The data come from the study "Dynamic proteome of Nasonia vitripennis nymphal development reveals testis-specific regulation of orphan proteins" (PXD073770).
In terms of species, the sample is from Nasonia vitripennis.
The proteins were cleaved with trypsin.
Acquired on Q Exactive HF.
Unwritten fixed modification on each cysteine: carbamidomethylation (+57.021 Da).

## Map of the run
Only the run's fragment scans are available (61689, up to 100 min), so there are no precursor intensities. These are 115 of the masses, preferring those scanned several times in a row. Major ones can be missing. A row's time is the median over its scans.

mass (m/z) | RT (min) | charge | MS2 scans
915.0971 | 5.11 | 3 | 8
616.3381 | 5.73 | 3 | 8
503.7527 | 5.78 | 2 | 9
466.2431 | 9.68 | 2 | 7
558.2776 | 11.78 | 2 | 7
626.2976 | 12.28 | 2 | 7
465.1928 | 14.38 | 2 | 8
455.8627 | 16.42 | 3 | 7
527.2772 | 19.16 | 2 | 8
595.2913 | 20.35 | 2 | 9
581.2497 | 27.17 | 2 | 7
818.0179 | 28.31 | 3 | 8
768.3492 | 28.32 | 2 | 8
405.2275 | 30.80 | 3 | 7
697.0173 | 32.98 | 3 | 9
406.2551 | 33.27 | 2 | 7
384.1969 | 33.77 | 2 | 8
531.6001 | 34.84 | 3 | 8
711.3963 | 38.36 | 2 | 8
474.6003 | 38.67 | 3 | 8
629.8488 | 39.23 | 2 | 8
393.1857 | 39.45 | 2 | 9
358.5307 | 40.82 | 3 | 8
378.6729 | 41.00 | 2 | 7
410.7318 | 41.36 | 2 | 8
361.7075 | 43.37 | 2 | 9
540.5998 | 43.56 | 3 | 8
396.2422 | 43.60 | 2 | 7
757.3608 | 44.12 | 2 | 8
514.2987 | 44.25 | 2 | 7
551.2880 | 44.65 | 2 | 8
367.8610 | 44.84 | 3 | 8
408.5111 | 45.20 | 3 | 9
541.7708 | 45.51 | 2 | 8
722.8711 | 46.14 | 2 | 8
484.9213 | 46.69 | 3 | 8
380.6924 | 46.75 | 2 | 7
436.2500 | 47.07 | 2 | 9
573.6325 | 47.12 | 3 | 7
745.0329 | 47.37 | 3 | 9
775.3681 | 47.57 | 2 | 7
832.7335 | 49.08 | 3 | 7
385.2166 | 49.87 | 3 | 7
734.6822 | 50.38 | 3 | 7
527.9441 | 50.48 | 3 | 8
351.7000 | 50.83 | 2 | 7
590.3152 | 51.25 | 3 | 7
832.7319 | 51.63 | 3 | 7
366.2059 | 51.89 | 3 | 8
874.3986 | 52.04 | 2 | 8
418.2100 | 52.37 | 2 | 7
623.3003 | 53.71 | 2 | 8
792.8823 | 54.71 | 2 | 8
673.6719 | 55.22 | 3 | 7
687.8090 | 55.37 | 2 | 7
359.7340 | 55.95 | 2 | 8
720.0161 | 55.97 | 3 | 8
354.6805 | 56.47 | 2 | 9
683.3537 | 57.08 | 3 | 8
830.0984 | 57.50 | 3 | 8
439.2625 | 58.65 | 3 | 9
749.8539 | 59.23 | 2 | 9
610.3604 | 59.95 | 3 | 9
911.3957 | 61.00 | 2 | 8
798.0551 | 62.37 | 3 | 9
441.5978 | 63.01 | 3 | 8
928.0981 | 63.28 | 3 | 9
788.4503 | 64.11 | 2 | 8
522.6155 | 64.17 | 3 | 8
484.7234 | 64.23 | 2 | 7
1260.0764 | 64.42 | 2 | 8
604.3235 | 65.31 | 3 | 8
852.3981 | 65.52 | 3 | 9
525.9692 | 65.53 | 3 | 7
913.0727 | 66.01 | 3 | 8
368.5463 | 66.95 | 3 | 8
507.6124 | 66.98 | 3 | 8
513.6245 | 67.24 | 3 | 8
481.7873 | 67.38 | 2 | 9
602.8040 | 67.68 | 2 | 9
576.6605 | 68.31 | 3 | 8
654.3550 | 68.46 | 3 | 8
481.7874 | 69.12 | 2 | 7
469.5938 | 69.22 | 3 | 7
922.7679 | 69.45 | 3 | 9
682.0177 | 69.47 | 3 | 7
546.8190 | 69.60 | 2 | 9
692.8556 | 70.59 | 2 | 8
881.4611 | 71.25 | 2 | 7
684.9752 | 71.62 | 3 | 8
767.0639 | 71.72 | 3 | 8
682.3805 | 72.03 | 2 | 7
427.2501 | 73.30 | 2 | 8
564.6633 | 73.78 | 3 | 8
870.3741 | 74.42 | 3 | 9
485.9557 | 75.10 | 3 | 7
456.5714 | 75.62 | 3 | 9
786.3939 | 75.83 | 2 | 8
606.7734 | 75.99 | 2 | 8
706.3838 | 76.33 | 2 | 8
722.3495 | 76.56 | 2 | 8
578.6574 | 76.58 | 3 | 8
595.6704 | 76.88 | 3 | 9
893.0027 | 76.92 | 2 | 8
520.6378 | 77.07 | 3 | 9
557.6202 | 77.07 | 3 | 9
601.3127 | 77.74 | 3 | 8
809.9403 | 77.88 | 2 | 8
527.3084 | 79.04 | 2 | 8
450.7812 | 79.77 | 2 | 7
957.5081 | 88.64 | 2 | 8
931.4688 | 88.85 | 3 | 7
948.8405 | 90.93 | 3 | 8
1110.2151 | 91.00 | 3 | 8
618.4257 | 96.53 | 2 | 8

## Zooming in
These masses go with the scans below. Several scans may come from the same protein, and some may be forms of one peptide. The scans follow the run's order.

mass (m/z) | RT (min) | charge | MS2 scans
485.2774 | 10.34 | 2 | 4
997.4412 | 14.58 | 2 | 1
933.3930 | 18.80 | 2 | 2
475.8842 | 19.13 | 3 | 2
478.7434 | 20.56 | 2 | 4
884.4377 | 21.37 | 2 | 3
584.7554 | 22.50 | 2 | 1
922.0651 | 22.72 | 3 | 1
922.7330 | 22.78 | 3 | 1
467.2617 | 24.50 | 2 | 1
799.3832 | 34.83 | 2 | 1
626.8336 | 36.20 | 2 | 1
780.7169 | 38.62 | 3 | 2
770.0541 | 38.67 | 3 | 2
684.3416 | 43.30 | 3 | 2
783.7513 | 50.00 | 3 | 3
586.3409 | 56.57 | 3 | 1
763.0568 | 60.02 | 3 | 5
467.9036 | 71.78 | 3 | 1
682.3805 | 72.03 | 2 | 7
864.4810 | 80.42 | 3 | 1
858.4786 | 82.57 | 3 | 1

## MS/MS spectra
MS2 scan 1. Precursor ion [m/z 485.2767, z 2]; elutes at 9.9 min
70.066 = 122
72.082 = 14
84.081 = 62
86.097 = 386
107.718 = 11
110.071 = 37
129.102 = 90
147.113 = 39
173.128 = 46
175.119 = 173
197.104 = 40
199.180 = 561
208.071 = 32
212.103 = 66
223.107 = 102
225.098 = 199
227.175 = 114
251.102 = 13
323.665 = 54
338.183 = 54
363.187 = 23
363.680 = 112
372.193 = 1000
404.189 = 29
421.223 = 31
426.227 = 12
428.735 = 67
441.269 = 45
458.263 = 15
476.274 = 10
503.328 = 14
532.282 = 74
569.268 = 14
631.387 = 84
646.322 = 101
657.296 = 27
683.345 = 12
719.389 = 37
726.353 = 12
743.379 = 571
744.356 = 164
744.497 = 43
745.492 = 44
First choice: IIPNKNDR - confident
Fragment assignments: 70.066 -> immonium P; 84.081 -> immonium K-NH3; 86.097 -> immonium L/I; 175.119 -> y1; 199.180 -> a2; 212.103 -> int. PN; 227.175 -> b2; 323.665 -> y5++; 363.187 -> y6-H2O++; 363.680 -> y6-NH3++; 372.193 -> y6++; 404.189 -> y3; 428.735 -> y7++; 476.274 -> prec-H2O++; 532.282 -> y4; 569.268 -> int. PNKND; 646.322 -> y5; 726.353 -> y6-NH3; 743.379 -> y6

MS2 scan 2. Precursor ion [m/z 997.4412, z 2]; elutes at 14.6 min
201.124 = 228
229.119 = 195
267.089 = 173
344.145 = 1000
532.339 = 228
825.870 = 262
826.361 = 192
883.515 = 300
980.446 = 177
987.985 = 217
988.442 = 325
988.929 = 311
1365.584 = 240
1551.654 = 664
First choice: VEDVGEDEEEDTDKEKK - probable
Fragment assignments: 201.124 -> a2; 229.119 -> b2; 344.145 -> b3; 532.339 -> y4; 825.870 -> y14++; 988.442 -> prec-H2O++; 988.929 -> prec-NH3++; 1365.584 -> y11; 1551.654 -> y13

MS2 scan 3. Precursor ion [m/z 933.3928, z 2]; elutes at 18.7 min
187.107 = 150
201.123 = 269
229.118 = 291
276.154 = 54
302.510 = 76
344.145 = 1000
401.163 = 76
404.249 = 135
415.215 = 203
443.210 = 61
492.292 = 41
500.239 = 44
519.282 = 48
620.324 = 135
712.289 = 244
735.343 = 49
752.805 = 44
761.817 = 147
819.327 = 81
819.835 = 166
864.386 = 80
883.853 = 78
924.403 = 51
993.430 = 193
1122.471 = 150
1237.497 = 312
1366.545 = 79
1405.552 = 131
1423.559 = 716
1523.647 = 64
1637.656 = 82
Relative to scan 2, this peptide measures about 128.10 Da lighter. The peaks in common include scan 2's b2 and b3. Shifted by that mass, divided by the ion's charge: that scan's y4 to 404.249 (y3 here), y11 to 1237.497 (y10 here), y13 to 1423.559 (y12 here), y14++ to 761.817 (y13++ here).
First choice: VEDVGEDEEEDTDKEK - confident
Fragment assignments: 201.123 -> a2; 229.118 -> b2; 276.154 -> y2; 344.145 -> b3; 401.163 -> int. EDVG; 404.249 -> y3; 415.215 -> a4; 443.210 -> b4; 500.239 -> b5; 519.282 -> y4; 620.324 -> y5; 712.289 -> y12++; 735.343 -> y6; 752.805 -> y13-H2O++; 761.817 -> y13++; 819.327 -> y14++; 864.386 -> y7; 883.853 -> y15++; 993.430 -> y8; 1122.471 -> y9; 1237.497 -> y10; 1366.545 -> y11; 1405.552 -> y12-H2O; 1423.559 -> y12; 1637.656 -> y14

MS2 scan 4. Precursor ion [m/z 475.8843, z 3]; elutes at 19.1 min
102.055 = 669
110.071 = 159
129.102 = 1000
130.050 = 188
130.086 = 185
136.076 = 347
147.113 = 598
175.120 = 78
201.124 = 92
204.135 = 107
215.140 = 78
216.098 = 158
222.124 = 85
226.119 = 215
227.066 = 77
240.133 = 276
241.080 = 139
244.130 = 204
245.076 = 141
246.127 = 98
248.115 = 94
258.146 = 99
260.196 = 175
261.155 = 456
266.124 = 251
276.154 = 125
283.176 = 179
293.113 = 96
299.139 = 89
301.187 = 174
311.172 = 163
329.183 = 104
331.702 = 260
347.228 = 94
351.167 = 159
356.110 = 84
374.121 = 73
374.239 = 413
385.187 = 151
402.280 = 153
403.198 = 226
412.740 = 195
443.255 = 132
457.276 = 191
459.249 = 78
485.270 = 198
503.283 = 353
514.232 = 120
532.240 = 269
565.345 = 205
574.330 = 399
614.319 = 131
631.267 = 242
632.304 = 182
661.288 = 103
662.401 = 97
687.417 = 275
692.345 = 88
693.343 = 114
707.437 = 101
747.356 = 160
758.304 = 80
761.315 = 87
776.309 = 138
First choice: EKYEEDEELNK - confident
Fragment assignments: 102.055 -> a1; 129.102 -> y1-H2O; 130.086 -> y1-NH3; 136.076 -> immonium Y; 147.113 -> y1; 227.066 -> int. ED-H2O; 240.133 -> b2-H2O; 244.130 -> y2-NH3; 245.076 -> int. ED; 258.146 -> b2; 261.155 -> y2; 293.113 -> int. YE; 356.110 -> int. EED-H2O; 374.121 -> int. EED; 374.239 -> y3; 403.198 -> b3-H2O; 485.270 -> y4-H2O; 503.283 -> y4; 532.240 -> b4-H2O; 614.319 -> y5-H2O; 631.267 -> b10-H2O++; 661.288 -> b5-H2O; 747.356 -> y6; 776.309 -> b6-H2O

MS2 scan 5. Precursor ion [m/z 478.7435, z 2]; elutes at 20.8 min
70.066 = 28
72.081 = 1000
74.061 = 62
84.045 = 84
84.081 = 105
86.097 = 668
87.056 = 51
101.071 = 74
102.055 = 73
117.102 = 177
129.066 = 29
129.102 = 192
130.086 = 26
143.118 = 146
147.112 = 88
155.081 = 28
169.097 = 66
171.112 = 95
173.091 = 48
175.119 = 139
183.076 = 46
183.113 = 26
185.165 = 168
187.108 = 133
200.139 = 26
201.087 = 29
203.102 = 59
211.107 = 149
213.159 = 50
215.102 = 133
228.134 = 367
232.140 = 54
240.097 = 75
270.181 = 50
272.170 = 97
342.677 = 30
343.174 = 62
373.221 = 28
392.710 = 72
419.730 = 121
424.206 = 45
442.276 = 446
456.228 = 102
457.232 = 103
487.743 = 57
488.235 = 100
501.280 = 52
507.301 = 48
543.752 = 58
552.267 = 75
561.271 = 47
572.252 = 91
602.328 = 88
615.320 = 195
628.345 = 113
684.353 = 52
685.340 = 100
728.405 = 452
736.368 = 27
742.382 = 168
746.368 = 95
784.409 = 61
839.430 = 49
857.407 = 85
First choice: VDNGEPLGR - confident
Fragment assignments: 70.066 -> immonium P; 72.081 -> immonium V; 84.045 -> immonium E-H2O; 86.097 -> immonium L/I; 87.056 -> immonium N; 102.055 -> immonium E; 175.119 -> y1; 187.108 -> a2; 215.102 -> b2; 232.140 -> y2; 442.276 -> y4; 628.345 -> y6; 742.382 -> y7; 857.407 -> y8
Likely also present: VQLNQTPR/2 at m/z 478.27, with 228.134 -> b2; 272.170 -> y2; 373.221 -> y3; 501.280 -> y4; 615.320 -> y5; 728.405 -> y6

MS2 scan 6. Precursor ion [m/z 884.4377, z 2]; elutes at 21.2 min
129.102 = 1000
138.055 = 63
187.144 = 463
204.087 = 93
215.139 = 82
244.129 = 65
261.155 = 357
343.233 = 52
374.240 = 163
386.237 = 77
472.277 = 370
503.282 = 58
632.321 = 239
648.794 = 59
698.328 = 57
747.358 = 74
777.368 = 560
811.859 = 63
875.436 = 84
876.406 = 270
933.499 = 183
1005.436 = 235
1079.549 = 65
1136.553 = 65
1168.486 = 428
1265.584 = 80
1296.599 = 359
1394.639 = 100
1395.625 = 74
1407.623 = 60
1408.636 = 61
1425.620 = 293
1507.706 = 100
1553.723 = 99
Against scan 4, this peptide measures about 342.23 Da heavier. The peaks in common include scan 4's y2, y3, y4 and y6.
First choice: TIKEKYEEDEELNK - confident
Fragment assignments: 129.102 -> y1-H2O; 187.144 -> a2; 215.139 -> b2; 244.129 -> y2-NH3; 261.155 -> y2; 343.233 -> b3; 374.240 -> y3; 386.237 -> int. KEK; 472.277 -> b4; 503.282 -> y4; 632.321 -> y5; 648.794 -> y10++; 747.358 -> y6; 777.368 -> y12++; 875.436 -> prec-H2O++; 876.406 -> y7; 1005.436 -> y8; 1136.553 -> b9; 1168.486 -> y9; 1265.584 -> b10; 1296.599 -> y10; 1394.639 -> b11; 1407.623 -> y11-H2O; 1408.636 -> y11-NH3; 1425.620 -> y11; 1507.706 -> b12; 1553.723 -> y12

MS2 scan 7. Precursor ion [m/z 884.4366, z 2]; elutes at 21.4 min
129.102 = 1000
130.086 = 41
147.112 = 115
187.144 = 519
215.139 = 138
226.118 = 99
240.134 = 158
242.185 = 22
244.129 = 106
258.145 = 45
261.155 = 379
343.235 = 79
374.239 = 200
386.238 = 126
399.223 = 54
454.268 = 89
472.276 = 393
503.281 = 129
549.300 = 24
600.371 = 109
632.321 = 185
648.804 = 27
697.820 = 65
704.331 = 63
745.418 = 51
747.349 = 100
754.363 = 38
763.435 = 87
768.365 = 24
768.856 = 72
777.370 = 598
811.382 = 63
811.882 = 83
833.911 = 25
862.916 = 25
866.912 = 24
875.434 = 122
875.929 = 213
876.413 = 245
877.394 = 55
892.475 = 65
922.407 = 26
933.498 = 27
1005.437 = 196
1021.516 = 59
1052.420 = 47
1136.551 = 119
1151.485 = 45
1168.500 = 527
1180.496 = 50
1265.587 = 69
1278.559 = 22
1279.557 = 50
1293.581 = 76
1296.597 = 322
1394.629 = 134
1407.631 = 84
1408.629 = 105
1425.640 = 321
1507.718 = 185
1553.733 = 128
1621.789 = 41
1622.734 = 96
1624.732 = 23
The same precursor as scan 6 and at about the same time. Recurring here: that scan's y6, y8, y9, y10, y10++, y11, y12 and y12++.
First choice: TIKEKYEEDEELNK - confident
Fragment assignments: 129.102 -> y1-H2O; 130.086 -> y1-NH3; 147.112 -> y1; 187.144 -> a2; 215.139 -> b2; 240.134 -> int. KE-H2O; 242.185 -> int. IK; 244.129 -> y2-NH3; 258.145 -> int. KE; 261.155 -> y2; 343.235 -> b3; 374.239 -> y3; 386.238 -> int. KEK; 454.268 -> b4-H2O; 472.276 -> b4; 503.281 -> y4; 549.300 -> int. KEKY; 600.371 -> b5; 632.321 -> y5; 648.804 -> y10++; 697.820 -> b11++; 745.418 -> b6-H2O; 747.349 -> y6; 754.363 -> b12++; 763.435 -> b6; 768.365 -> y12-H2O++; 768.856 -> y12-NH3++; 777.370 -> y12++; 811.382 -> b13++; 811.882 -> b13++ isotope; 833.911 -> y13++; 875.434 -> prec-H2O++; 875.929 -> prec-NH3++; 892.475 -> b7; 1005.437 -> y8; 1021.516 -> b8; 1136.551 -> b9; 1168.500 -> y9; 1265.587 -> b10; 1279.557 -> y10-NH3; 1296.597 -> y10; 1394.629 -> b11; 1407.631 -> y11-H2O; 1408.629 -> y11-H2O isotope; 1425.640 -> y11; 1507.718 -> b12; 1553.733 -> y12

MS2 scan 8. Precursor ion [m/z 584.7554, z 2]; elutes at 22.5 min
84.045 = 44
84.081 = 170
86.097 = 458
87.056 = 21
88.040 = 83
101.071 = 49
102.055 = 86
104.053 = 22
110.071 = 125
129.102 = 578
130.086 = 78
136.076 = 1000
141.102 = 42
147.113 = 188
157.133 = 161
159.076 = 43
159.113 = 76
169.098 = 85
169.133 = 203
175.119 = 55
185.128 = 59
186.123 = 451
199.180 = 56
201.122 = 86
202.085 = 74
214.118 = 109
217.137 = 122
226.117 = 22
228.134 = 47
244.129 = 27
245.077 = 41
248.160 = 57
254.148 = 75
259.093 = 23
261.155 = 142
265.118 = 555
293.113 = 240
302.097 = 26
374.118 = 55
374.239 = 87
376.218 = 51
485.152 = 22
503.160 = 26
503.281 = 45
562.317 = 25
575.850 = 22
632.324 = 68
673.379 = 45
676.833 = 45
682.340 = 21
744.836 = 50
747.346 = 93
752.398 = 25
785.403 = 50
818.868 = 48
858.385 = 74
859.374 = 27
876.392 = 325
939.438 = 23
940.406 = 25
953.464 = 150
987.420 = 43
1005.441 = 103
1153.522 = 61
Relative to scan 4, this peptide measures about 257.13 Da lighter. Recurring here: that scan's y1, y2, y3, y4 and y6.
First choice: YEEDEELNK - confident
Fragment assignments: 84.045 -> immonium E-H2O; 84.081 -> immonium K-NH3; 86.097 -> immonium L/I; 87.056 -> immonium N; 88.040 -> immonium D; 102.055 -> immonium E; 129.102 -> y1-H2O; 130.086 -> y1-NH3; 136.076 -> immonium Y; 147.113 -> y1; 228.134 -> int. LN; 244.129 -> y2-NH3; 245.077 -> int. ED; 259.093 -> int. EE; 261.155 -> y2; 265.118 -> a2; 293.113 -> b2; 374.118 -> int. EED; 374.239 -> y3; 503.160 -> int. EEDE; 503.281 -> y4; 632.324 -> y5; 747.346 -> y6; 858.385 -> y7-H2O; 859.374 -> y7-NH3; 876.392 -> y7; 987.420 -> y8-H2O; 1005.441 -> y8

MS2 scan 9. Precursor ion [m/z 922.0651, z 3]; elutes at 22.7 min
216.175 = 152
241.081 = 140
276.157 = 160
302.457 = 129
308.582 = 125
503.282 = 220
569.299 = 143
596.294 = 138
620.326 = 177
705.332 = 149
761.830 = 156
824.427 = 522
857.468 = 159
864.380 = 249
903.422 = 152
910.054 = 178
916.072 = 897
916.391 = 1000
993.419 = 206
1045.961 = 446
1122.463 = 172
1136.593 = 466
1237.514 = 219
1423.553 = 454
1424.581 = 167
Compared with scan 3, the neutral mass is about 898.40 Da heavier. Recurring here: that scan's y2, y5, y7, y8, y9, y10, y12 and y13++.
First choice: EEDDGKPKVEDVGEDEEEDTDKEK - probable
Fragment assignments: 241.081 -> b2-H2O; 276.157 -> y2; 620.326 -> y5; 761.830 -> y13++; 864.380 -> y7; 916.072 -> prec-H2O+++; 916.391 -> prec-NH3+++; 993.419 -> y8; 1045.961 -> y18++; 1122.463 -> y9; 1237.514 -> y10; 1423.553 -> y12

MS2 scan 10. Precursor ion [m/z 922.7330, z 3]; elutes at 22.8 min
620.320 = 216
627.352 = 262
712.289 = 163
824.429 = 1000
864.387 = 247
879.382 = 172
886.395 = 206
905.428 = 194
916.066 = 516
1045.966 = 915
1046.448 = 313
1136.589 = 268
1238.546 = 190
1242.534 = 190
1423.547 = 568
First choice: EEDDGKPKVEDVGEDEEEDTDKEK as its M+2 isotope - probable
Fragment assignments: 620.320 -> y5; 712.289 -> y12++; 864.387 -> y7; 886.395 -> b16++; 916.066 -> prec-H2O+++; 1045.966 -> y18++; 1242.534 -> b11; 1423.547 -> y12

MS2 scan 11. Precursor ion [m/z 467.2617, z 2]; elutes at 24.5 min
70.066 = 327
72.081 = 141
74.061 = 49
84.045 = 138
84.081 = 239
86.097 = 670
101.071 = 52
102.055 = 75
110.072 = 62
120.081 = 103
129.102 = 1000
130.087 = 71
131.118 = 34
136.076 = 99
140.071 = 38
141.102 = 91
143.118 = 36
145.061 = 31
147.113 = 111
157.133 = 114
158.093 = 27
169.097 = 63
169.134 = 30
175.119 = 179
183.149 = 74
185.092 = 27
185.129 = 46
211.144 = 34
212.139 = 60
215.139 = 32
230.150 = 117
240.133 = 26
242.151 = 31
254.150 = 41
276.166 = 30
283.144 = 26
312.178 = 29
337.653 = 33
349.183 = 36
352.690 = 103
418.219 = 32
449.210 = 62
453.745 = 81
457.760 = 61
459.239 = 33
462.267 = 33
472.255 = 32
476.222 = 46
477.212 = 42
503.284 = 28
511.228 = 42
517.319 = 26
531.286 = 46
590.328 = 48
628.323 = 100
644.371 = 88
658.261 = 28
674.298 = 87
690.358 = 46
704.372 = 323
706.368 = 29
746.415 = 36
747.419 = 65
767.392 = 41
First choice: TKPIW(diox)TR - probable
Fragment assignments: 70.066 -> immonium P; 74.061 -> a1; 84.081 -> immonium K-NH3; 86.097 -> immonium L/I; 158.093 -> y1-NH3; 175.119 -> y1; 212.139 -> b2-H2O; 230.150 -> b2; 276.166 -> y2; 352.690 -> y5++; 476.222 -> y3-H2O; 477.212 -> y3-NH3; 704.372 -> y5

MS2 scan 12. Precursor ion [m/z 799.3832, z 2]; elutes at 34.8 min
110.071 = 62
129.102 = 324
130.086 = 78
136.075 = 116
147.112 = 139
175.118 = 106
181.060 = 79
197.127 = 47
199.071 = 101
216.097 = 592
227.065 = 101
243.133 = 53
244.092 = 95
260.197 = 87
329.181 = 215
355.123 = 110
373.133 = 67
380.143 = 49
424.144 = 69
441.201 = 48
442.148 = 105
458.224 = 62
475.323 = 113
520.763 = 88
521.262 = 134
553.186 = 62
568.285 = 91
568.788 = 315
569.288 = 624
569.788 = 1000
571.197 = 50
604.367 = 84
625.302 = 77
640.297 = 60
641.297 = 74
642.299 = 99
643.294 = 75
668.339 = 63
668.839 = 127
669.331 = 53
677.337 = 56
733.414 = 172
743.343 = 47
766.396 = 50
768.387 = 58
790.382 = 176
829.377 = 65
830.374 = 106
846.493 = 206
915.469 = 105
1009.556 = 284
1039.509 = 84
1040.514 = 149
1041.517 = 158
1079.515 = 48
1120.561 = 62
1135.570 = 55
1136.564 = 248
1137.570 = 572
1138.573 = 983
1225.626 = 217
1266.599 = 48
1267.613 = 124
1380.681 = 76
First choice: EDQSEYLEESKIK - confident
Fragment assignments: 129.102 -> y1-H2O; 130.086 -> y1-NH3; 136.075 -> immonium Y; 147.112 -> y1; 227.065 -> b2-H2O; 260.197 -> y2; 355.123 -> b3-H2O; 373.133 -> b3; 380.143 -> int. SEY; 475.323 -> y4; 571.197 -> b5-H2O; 604.367 -> y5; 668.339 -> y11-H2O++; 668.839 -> y11-NH3++; 677.337 -> y11++; 733.414 -> y6; 790.382 -> prec-H2O++; 846.493 -> y7; 1009.556 -> y8; 1225.626 -> y10

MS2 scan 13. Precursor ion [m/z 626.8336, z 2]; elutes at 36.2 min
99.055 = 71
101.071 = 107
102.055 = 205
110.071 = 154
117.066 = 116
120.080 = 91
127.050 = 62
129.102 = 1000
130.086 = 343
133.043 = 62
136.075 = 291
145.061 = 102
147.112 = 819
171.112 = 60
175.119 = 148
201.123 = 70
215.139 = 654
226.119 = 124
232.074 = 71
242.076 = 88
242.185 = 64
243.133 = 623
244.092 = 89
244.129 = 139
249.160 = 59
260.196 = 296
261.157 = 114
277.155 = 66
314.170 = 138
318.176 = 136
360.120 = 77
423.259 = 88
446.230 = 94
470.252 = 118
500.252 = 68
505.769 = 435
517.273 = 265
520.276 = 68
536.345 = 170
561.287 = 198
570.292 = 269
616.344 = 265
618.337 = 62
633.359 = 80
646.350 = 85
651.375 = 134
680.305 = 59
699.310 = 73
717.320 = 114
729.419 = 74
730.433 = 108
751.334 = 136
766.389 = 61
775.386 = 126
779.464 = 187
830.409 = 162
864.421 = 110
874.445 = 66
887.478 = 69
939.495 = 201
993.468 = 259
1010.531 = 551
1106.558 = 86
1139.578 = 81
First choice: LEACKDLYIK - confident
Fragment assignments: 102.055 -> immonium E; 129.102 -> y1-H2O; 130.086 -> y1-NH3; 133.043 -> immonium C(cam); 136.075 -> immonium Y; 147.112 -> y1; 215.139 -> a2; 232.074 -> int. AC; 242.185 -> y2-H2O; 243.133 -> b2; 244.129 -> int. KD; 249.160 -> int. LY-CO; 260.196 -> y2; 277.155 -> int. LY; 314.170 -> b3; 423.259 -> y3; 470.252 -> y7++; 505.769 -> y8++; 520.276 -> int. KDLY; 536.345 -> y4; 561.287 -> y9-H2O++; 570.292 -> y9++; 633.359 -> y5-H2O; 651.375 -> y5; 699.310 -> b6-H2O; 717.320 -> b6; 779.464 -> y6; 830.409 -> b7; 939.495 -> y7; 993.468 -> b8; 1010.531 -> y8; 1106.558 -> b9; 1139.578 -> y9
Likely also present: GSDSADKINEEIVAQGNK/3 at m/z 625.64, with 145.061 -> b2; 261.157 -> y2; 318.176 -> y3; 517.273 -> y5; 616.344 -> y6; 729.419 -> y7

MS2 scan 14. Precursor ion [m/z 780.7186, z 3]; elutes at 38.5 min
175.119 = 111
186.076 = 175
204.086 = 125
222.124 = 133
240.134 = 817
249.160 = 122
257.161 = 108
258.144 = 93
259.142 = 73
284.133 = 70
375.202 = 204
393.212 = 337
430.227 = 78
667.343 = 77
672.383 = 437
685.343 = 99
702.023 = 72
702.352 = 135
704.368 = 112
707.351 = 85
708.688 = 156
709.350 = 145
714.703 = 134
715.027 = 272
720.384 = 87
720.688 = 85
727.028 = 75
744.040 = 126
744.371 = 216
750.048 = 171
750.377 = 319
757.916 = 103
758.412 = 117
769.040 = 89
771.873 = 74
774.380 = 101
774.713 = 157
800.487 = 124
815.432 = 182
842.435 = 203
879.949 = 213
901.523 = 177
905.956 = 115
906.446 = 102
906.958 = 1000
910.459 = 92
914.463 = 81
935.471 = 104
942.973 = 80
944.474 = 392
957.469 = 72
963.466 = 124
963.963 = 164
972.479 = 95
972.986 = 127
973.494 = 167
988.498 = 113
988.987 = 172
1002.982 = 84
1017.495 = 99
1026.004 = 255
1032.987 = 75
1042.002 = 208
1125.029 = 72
First choice: none found

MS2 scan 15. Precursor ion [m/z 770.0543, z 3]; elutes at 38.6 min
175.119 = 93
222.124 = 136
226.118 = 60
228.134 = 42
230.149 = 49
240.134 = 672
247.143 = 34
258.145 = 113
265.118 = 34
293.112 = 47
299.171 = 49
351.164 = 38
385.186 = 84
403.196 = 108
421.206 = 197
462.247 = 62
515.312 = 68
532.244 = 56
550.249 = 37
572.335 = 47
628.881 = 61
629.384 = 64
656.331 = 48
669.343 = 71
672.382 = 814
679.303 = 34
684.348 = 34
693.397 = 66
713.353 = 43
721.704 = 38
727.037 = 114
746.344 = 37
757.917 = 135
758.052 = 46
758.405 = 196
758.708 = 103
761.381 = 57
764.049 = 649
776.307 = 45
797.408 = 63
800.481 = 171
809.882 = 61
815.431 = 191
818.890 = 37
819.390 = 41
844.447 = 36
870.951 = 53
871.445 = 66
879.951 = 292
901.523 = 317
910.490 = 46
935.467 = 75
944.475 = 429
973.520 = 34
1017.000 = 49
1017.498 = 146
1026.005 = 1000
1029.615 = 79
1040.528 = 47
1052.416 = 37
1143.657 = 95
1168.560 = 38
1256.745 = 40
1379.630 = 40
Compared with scan 4, the neutral mass is about 882.51 Da heavier. Shared peaks include that scan's b2. Shifted by that mass: that scan's y1 to 1029.615 (y8 here), y2 to 1143.657 (y9 here), y3 to 1256.745 (y10 here).
First choice: EKYEEDEELNKTKPIWTR - confident
Fragment assignments: 175.119 -> y1; 228.134 -> int. LN; 230.149 -> a2; 240.134 -> b2-H2O; 258.145 -> b2; 265.118 -> int. YE-CO; 293.112 -> int. YE; 403.196 -> b3-H2O; 421.206 -> b3; 462.247 -> y3; 515.312 -> y8++; 532.244 -> b4-H2O; 550.249 -> b4; 572.335 -> y9++; 628.881 -> y10++; 629.384 -> y10++ isotope; 672.382 -> y5; 679.303 -> b5; 693.397 -> y11++; 727.037 -> y17+++; 757.917 -> y12++; 764.049 -> prec-H2O+++; 776.307 -> b6-H2O; 800.481 -> y6; 809.882 -> b13-H2O++; 815.431 -> y13++; 818.890 -> b13++; 819.390 -> b13++ isotope; 870.951 -> y14-H2O++; 871.445 -> y14-NH3++; 879.951 -> y14++; 901.523 -> y7; 935.467 -> y15-H2O++; 944.475 -> y15++; 1017.000 -> b16++; 1017.498 -> y16-NH3++; 1026.005 -> y16++; 1029.615 -> y8; 1052.416 -> b8; 1143.657 -> y9; 1256.745 -> y10

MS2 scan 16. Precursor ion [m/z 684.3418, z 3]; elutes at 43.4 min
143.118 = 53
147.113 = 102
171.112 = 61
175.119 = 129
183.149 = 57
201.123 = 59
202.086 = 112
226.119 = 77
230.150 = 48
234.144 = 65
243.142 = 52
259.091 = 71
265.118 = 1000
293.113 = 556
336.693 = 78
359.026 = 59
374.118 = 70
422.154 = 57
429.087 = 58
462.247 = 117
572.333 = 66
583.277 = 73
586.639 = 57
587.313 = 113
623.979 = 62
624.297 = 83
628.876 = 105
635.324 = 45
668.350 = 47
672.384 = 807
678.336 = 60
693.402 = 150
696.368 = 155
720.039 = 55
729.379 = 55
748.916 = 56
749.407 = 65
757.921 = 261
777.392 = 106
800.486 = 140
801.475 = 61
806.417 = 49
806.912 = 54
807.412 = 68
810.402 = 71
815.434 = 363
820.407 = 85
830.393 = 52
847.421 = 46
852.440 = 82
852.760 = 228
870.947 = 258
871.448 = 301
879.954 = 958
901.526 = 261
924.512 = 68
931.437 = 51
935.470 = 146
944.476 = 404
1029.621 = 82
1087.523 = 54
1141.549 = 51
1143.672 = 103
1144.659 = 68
Against scan 15, the neutral mass is about 257.14 Da lighter. Shared peaks include that scan's y9, y9++, y10++, y11++, y12++, y13++, y14++ and y15++. Moved by the same mass: scan 15's b4 to 293.113 (b2 here).
First choice: YEEDEELNKTKPIWTR - confident
Fragment assignments: 175.119 -> y1; 230.150 -> int. KT; 259.091 -> int. EE; 265.118 -> a2; 293.113 -> b2; 336.693 -> y5++; 374.118 -> int. EED; 422.154 -> b3; 462.247 -> y3; 572.333 -> y9++; 628.876 -> y10++; 672.384 -> y5; 678.336 -> prec-H2O+++; 693.402 -> y11++; 748.916 -> y12-H2O++; 749.407 -> y12-NH3++; 757.921 -> y12++; 800.486 -> y6; 806.912 -> y13-NH3++; 807.412 -> y13-NH3++ isotope; 815.434 -> y13++; 870.947 -> y14-H2O++; 871.448 -> y14-NH3++; 879.954 -> y14++; 901.526 -> y7; 935.470 -> y15-H2O++; 944.476 -> y15++; 1029.621 -> y8; 1143.672 -> y9

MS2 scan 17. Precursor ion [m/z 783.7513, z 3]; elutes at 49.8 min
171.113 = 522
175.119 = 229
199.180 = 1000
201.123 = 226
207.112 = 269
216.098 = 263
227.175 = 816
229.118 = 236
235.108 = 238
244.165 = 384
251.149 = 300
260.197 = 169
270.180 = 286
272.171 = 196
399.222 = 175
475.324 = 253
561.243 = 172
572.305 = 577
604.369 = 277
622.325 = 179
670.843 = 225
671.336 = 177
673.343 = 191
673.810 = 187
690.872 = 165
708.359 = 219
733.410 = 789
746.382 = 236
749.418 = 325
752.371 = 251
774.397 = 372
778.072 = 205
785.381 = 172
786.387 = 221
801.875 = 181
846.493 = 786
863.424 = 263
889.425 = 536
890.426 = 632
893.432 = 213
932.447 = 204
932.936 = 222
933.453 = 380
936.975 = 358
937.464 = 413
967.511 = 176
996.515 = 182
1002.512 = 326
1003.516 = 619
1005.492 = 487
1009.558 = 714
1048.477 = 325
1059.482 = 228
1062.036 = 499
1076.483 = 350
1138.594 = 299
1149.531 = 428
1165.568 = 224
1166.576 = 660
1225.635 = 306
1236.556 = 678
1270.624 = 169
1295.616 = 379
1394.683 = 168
Against scan 12, this peptide measures about 751.48 Da heavier. Shared peaks include that scan's y2, y4, y5, y6, y7, y8 and y10.
First choice: IILHFKEDQSEYLEESKIK - confident
Fragment assignments: 199.180 -> a2; 227.175 -> b2; 260.197 -> y2; 475.324 -> y4; 604.369 -> y5; 670.843 -> b11++; 708.359 -> y17+++; 733.410 -> y6; 752.371 -> b12++; 778.072 -> prec-NH3+++; 846.493 -> y7; 863.424 -> y14++; 936.975 -> y15++; 1005.492 -> y16++; 1009.558 -> y8; 1062.036 -> y17++; 1138.594 -> y9; 1225.635 -> y10

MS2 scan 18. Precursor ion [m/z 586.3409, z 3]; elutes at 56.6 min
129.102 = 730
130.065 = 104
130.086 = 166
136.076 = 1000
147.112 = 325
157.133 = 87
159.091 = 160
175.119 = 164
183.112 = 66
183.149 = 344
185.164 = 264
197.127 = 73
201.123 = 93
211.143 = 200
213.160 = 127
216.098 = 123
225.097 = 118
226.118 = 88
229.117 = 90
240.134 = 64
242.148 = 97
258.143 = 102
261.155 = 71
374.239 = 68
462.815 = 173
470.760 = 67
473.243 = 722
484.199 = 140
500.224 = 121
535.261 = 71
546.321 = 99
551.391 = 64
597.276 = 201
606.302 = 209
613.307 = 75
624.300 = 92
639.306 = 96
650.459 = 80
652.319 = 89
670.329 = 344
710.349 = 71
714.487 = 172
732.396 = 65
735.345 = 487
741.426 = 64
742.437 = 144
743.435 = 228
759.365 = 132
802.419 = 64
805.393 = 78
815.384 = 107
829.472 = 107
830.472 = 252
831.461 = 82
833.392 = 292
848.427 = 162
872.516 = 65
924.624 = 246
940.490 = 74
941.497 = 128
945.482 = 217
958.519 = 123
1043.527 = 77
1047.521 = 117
First choice: HSQFIGYPIKLVVQK - confident
Fragment assignments: 129.102 -> y1-H2O; 130.086 -> y1-NH3; 136.076 -> immonium Y; 147.112 -> y1; 225.097 -> b2; 258.143 -> y2-NH3; 374.239 -> y3; 462.815 -> y8++; 500.224 -> b4; 551.391 -> int. PIKLV; 613.307 -> b5; 650.459 -> int. PIKLVV; 652.319 -> b6-H2O; 670.329 -> b6; 714.487 -> y6; 805.393 -> a7; 815.384 -> b7-H2O; 833.392 -> b7; 924.624 -> y8; 1043.527 -> b9

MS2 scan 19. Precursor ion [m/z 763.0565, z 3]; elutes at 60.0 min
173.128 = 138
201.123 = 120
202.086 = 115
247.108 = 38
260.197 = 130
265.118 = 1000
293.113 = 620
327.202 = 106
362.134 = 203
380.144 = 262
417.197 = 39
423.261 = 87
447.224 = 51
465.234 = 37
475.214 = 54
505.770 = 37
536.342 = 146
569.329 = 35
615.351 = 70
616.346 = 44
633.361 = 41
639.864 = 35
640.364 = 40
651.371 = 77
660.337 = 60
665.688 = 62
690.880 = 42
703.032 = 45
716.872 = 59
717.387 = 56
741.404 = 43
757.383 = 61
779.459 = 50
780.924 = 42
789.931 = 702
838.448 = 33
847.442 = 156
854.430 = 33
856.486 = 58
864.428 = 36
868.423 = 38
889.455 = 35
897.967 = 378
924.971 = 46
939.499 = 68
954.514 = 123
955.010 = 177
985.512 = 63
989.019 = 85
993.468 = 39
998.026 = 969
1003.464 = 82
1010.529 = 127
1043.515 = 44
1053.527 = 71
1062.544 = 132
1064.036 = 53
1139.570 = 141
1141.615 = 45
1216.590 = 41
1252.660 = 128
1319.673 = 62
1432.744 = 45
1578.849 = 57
Relative to scan 13, the neutral mass is about 1034.50 Da heavier. Recurring here: that scan's y3, y4, y5, y6, y7, y8, y8++ and y9.
First choice: YESLTDPTKLEACKDLYIK - confident
Fragment assignments: 173.128 -> int. SL-CO; 201.123 -> int. SL; 260.197 -> y2; 265.118 -> a2; 293.113 -> b2; 327.202 -> int. PTK; 362.134 -> b3-H2O; 380.144 -> b3; 417.197 -> int. SLTD; 423.261 -> y3; 475.214 -> b4-H2O; 505.770 -> y8++; 536.342 -> y4; 569.329 -> int. PTKLE; 633.361 -> y5-H2O; 640.364 -> int. PTKLEA; 651.371 -> y5; 665.688 -> y17+++; 690.880 -> y11++; 741.404 -> y12++; 757.383 -> prec-NH3+++; 779.459 -> y6; 780.924 -> y13-H2O++; 789.931 -> y13++; 847.442 -> y14++; 889.455 -> y15-NH3++; 897.967 -> y15++; 939.499 -> y7; 954.514 -> y16++; 955.010 -> y16++ isotope; 989.019 -> y17-H2O++; 998.026 -> y17++; 1010.529 -> y8; 1062.544 -> y18++; 1139.570 -> y9; 1252.660 -> y10; 1578.849 -> y13

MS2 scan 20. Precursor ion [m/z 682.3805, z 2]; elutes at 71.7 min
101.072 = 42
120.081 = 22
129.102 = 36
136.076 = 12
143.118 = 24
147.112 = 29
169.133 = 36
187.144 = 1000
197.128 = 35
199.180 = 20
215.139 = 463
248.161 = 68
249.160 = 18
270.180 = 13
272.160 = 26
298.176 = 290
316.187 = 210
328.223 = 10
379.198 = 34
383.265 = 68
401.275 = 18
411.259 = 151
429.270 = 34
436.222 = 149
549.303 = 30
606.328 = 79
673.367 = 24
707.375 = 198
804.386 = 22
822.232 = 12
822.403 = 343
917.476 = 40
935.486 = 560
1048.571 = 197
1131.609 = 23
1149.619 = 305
First choice: TLTIIDTGIGMTK - confident
Fragment assignments: 129.102 -> y1-H2O; 147.112 -> y1; 187.144 -> a2; 197.128 -> b2-H2O; 215.139 -> b2; 248.161 -> y2; 272.160 -> int. TGI; 298.176 -> b3-H2O; 316.187 -> b3; 328.223 -> int. LTI; 379.198 -> y3; 401.275 -> a4; 411.259 -> b4-H2O; 429.270 -> b4; 436.222 -> y4; 549.303 -> y5; 606.328 -> y6; 673.367 -> prec-H2O++; 707.375 -> y7; 804.386 -> y8-H2O; 822.403 -> y8; 917.476 -> y9-H2O; 935.486 -> y9; 1048.571 -> y10; 1131.609 -> y11-H2O; 1149.619 -> y11

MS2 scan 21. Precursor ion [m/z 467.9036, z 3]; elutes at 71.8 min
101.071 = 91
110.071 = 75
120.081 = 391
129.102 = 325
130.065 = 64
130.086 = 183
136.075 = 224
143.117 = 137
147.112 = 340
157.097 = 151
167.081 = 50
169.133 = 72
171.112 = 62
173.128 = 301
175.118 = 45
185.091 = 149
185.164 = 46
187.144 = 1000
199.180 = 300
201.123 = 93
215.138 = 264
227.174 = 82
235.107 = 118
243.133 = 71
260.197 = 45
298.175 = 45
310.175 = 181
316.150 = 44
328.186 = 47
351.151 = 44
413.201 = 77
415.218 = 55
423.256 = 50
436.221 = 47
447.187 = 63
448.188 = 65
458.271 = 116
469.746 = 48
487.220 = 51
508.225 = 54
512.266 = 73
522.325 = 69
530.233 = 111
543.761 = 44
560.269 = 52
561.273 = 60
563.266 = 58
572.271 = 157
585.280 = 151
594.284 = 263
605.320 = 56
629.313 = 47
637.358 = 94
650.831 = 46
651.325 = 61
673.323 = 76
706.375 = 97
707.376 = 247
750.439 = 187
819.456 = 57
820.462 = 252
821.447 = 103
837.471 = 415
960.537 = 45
Compared with scan 20, the neutral mass is about 37.94 Da heavier. The peaks in common include scan 20's b2, y1, y4 and y7.
First choice: TLTIIDTGIGMTK, carrying a calcium ion in place of two protons (+37.947 Da) at an undetermined site - probable
Fragment assignments: 129.102 -> y1-H2O; 130.086 -> y1-NH3; 147.112 -> y1; 187.144 -> a2; 215.138 -> b2; 298.175 -> b3-H2O; 436.221 -> y4; 487.220 -> y9++; 543.761 -> y10++; 585.280 -> y11-H2O++; 594.284 -> y11++; 650.831 -> y12++; 707.376 -> y7

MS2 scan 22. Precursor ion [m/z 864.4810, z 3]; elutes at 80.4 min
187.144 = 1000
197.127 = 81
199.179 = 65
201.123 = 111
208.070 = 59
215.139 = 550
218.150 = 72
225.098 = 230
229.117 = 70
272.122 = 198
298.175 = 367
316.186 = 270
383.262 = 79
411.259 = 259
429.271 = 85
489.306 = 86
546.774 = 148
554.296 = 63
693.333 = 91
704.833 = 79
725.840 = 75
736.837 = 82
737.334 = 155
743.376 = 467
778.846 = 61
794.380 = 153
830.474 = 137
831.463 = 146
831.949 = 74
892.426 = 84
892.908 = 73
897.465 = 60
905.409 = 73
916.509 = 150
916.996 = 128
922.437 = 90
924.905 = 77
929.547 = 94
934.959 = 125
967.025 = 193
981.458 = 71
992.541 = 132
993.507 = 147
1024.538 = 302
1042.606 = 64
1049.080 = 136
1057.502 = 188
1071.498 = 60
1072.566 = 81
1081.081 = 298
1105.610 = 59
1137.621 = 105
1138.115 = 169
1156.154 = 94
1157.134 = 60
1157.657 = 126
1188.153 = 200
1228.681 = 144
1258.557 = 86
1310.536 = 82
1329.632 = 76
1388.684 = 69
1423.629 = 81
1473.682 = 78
First choice: TLTIIDTGIGM(ox)TKADLVNNLGTIAK as its M+2 isotope - confident
Fragment assignments: 187.144 -> a2; 197.127 -> b2-H2O; 201.123 -> y2-NH3; 215.139 -> b2; 218.150 -> y2; 229.117 -> int. ID; 298.175 -> b3-H2O; 316.186 -> b3; 411.259 -> b4-H2O; 429.271 -> b4; 489.306 -> y5; 830.474 -> y8; 831.463 -> y16++; 916.509 -> y18++; 929.547 -> y9; 967.025 -> y19++; 992.541 -> y20-CH4SO++; 1024.538 -> y20++; 1042.606 -> y10; 1049.080 -> y21-CH4SO++; 1072.566 -> y21-NH3++; 1081.081 -> y21++; 1137.621 -> y22++; 1138.115 -> y22++ isotope; 1156.154 -> y23-CH4SO++; 1157.657 -> y11; 1188.153 -> y23++; 1228.681 -> y12

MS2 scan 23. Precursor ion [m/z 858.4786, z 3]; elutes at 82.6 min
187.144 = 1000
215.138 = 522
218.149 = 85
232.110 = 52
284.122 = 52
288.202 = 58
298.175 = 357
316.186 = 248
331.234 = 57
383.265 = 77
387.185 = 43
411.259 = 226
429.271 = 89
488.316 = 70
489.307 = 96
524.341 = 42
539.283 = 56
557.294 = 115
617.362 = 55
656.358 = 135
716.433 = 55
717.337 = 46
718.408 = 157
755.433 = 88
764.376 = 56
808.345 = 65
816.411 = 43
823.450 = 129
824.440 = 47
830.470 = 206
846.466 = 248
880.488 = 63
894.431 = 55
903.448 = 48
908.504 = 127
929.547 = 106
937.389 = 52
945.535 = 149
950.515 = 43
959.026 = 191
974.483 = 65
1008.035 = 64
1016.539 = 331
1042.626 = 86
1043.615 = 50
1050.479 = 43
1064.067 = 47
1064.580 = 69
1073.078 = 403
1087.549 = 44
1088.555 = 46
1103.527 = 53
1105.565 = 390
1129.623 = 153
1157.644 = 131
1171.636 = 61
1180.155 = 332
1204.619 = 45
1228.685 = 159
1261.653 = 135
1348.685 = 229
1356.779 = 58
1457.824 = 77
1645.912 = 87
Compared with scan 20, the neutral mass is about 1209.67 Da heavier. Recurring here: that scan's b2, b3 and b4. Moved by the same mass: that scan's y1 to 1356.779 (y13 here), y2 to 1457.824 (y14 here), y4 to 1645.912 (y16 here).
First choice: TLTIIDTGIGMTKADLVNNLGTIAK - confident
Fragment assignments: 187.144 -> a2; 215.138 -> b2; 218.149 -> y2; 298.175 -> b3-H2O; 316.186 -> b3; 331.234 -> y3; 387.185 -> int. IDTG; 411.259 -> b4-H2O; 429.271 -> b4; 489.307 -> y5; 524.341 -> b5-H2O; 716.433 -> y7; 823.450 -> y16++; 830.470 -> y8; 908.504 -> y18++; 929.547 -> y9; 950.515 -> y19-NH3++; 959.026 -> y19++; 1008.035 -> y20-NH3++; 1016.539 -> y20++; 1042.626 -> y10; 1064.067 -> y21-H2O++; 1064.580 -> y21-NH3++; 1073.078 -> y21++; 1129.623 -> y22++; 1157.644 -> y11; 1171.636 -> y23-NH3++; 1180.155 -> y23++; 1228.685 -> y12; 1356.779 -> y13; 1457.824 -> y14; 1645.912 -> y16

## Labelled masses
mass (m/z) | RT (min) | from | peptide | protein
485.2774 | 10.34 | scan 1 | IIPNKNDR | Heat shock protein 83 (A0A7M7GKI1)
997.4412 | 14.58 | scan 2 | VEDVGEDEEEDTDKEKK | Heat shock protein 83 (A0A7M7GKI1)
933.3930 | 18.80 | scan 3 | VEDVGEDEEEDTDKEK | Heat shock protein 83 (A0A7M7GKI1)
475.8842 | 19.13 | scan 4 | EKYEEDEELNK | Heat shock protein 83 (A0A7M7GKI1)
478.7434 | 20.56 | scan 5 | VDNGEPLGR | Heat shock protein 83 (A0A7M7GKI1)
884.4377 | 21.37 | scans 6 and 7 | TIKEKYEEDEELNK | Heat shock protein 83 (A0A7M7GKI1)
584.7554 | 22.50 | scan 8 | YEEDEELNK | Heat shock protein 83 (A0A7M7GKI1)
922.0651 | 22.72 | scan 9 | EEDDGKPKVEDVGEDEEEDTDKEK | Heat shock protein 83 (A0A7M7GKI1)
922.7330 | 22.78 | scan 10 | EEDDGKPKVEDVGEDEEEDTDKEK as its M+2 isotope | Heat shock protein 83 (A0A7M7GKI1)
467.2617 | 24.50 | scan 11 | TKPIW(diox)TR | Heat shock protein 83 (A0A7M7GKI1)
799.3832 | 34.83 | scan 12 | EDQSEYLEESKIK | Heat shock protein 83 (A0A7M7GKI1)
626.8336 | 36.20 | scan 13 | LEACKDLYIK | Heat shock protein 83 (A0A7M7GKI1)
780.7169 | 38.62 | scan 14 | unassigned | -
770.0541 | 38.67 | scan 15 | EKYEEDEELNKTKPIWTR | Heat shock protein 83 (A0A7M7GKI1)
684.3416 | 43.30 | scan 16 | YEEDEELNKTKPIWTR | Heat shock protein 83 (A0A7M7GKI1)
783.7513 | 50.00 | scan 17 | IILHFKEDQSEYLEESKIK | Heat shock protein 83 (A0A7M7GKI1)
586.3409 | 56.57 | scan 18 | HSQFIGYPIKLVVQK | Heat shock protein 83 (A0A7M7GKI1)
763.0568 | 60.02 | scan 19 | YESLTDPTKLEACKDLYIK | Heat shock protein 83 (A0A7M7GKI1)
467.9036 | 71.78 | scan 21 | TLTIIDTGIGMTK with a calcium ion in place of two protons (+37.947 Da) (unlocalised) | Heat shock protein 83 (A0A7M7GKI1)
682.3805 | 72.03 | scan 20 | TLTIIDTGIGMTK | Heat shock protein 83 (A0A7M7GKI1)
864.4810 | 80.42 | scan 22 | TLTIIDTGIGM(ox)TKADLVNNLGTIAK as its M+2 isotope | Heat shock protein 83 (A0A7M7GKI1)
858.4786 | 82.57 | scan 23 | TLTIIDTGIGMTKADLVNNLGTIAK | Heat shock protein 83 (A0A7M7GKI1)

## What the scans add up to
- Scans 1, 2, 3, 4, 5, 6, 7, 8, 9, 10, 11, 12, 13, 15, 16, 17, 18, 19, 20, 21, 22 and 23: 18 peptides of Heat shock protein 83 (A0A7M7GKI1). These scans cover residues 60-111, 173-181, 185-203, 209-223, 242-266 and 271-291 of its 723 residues.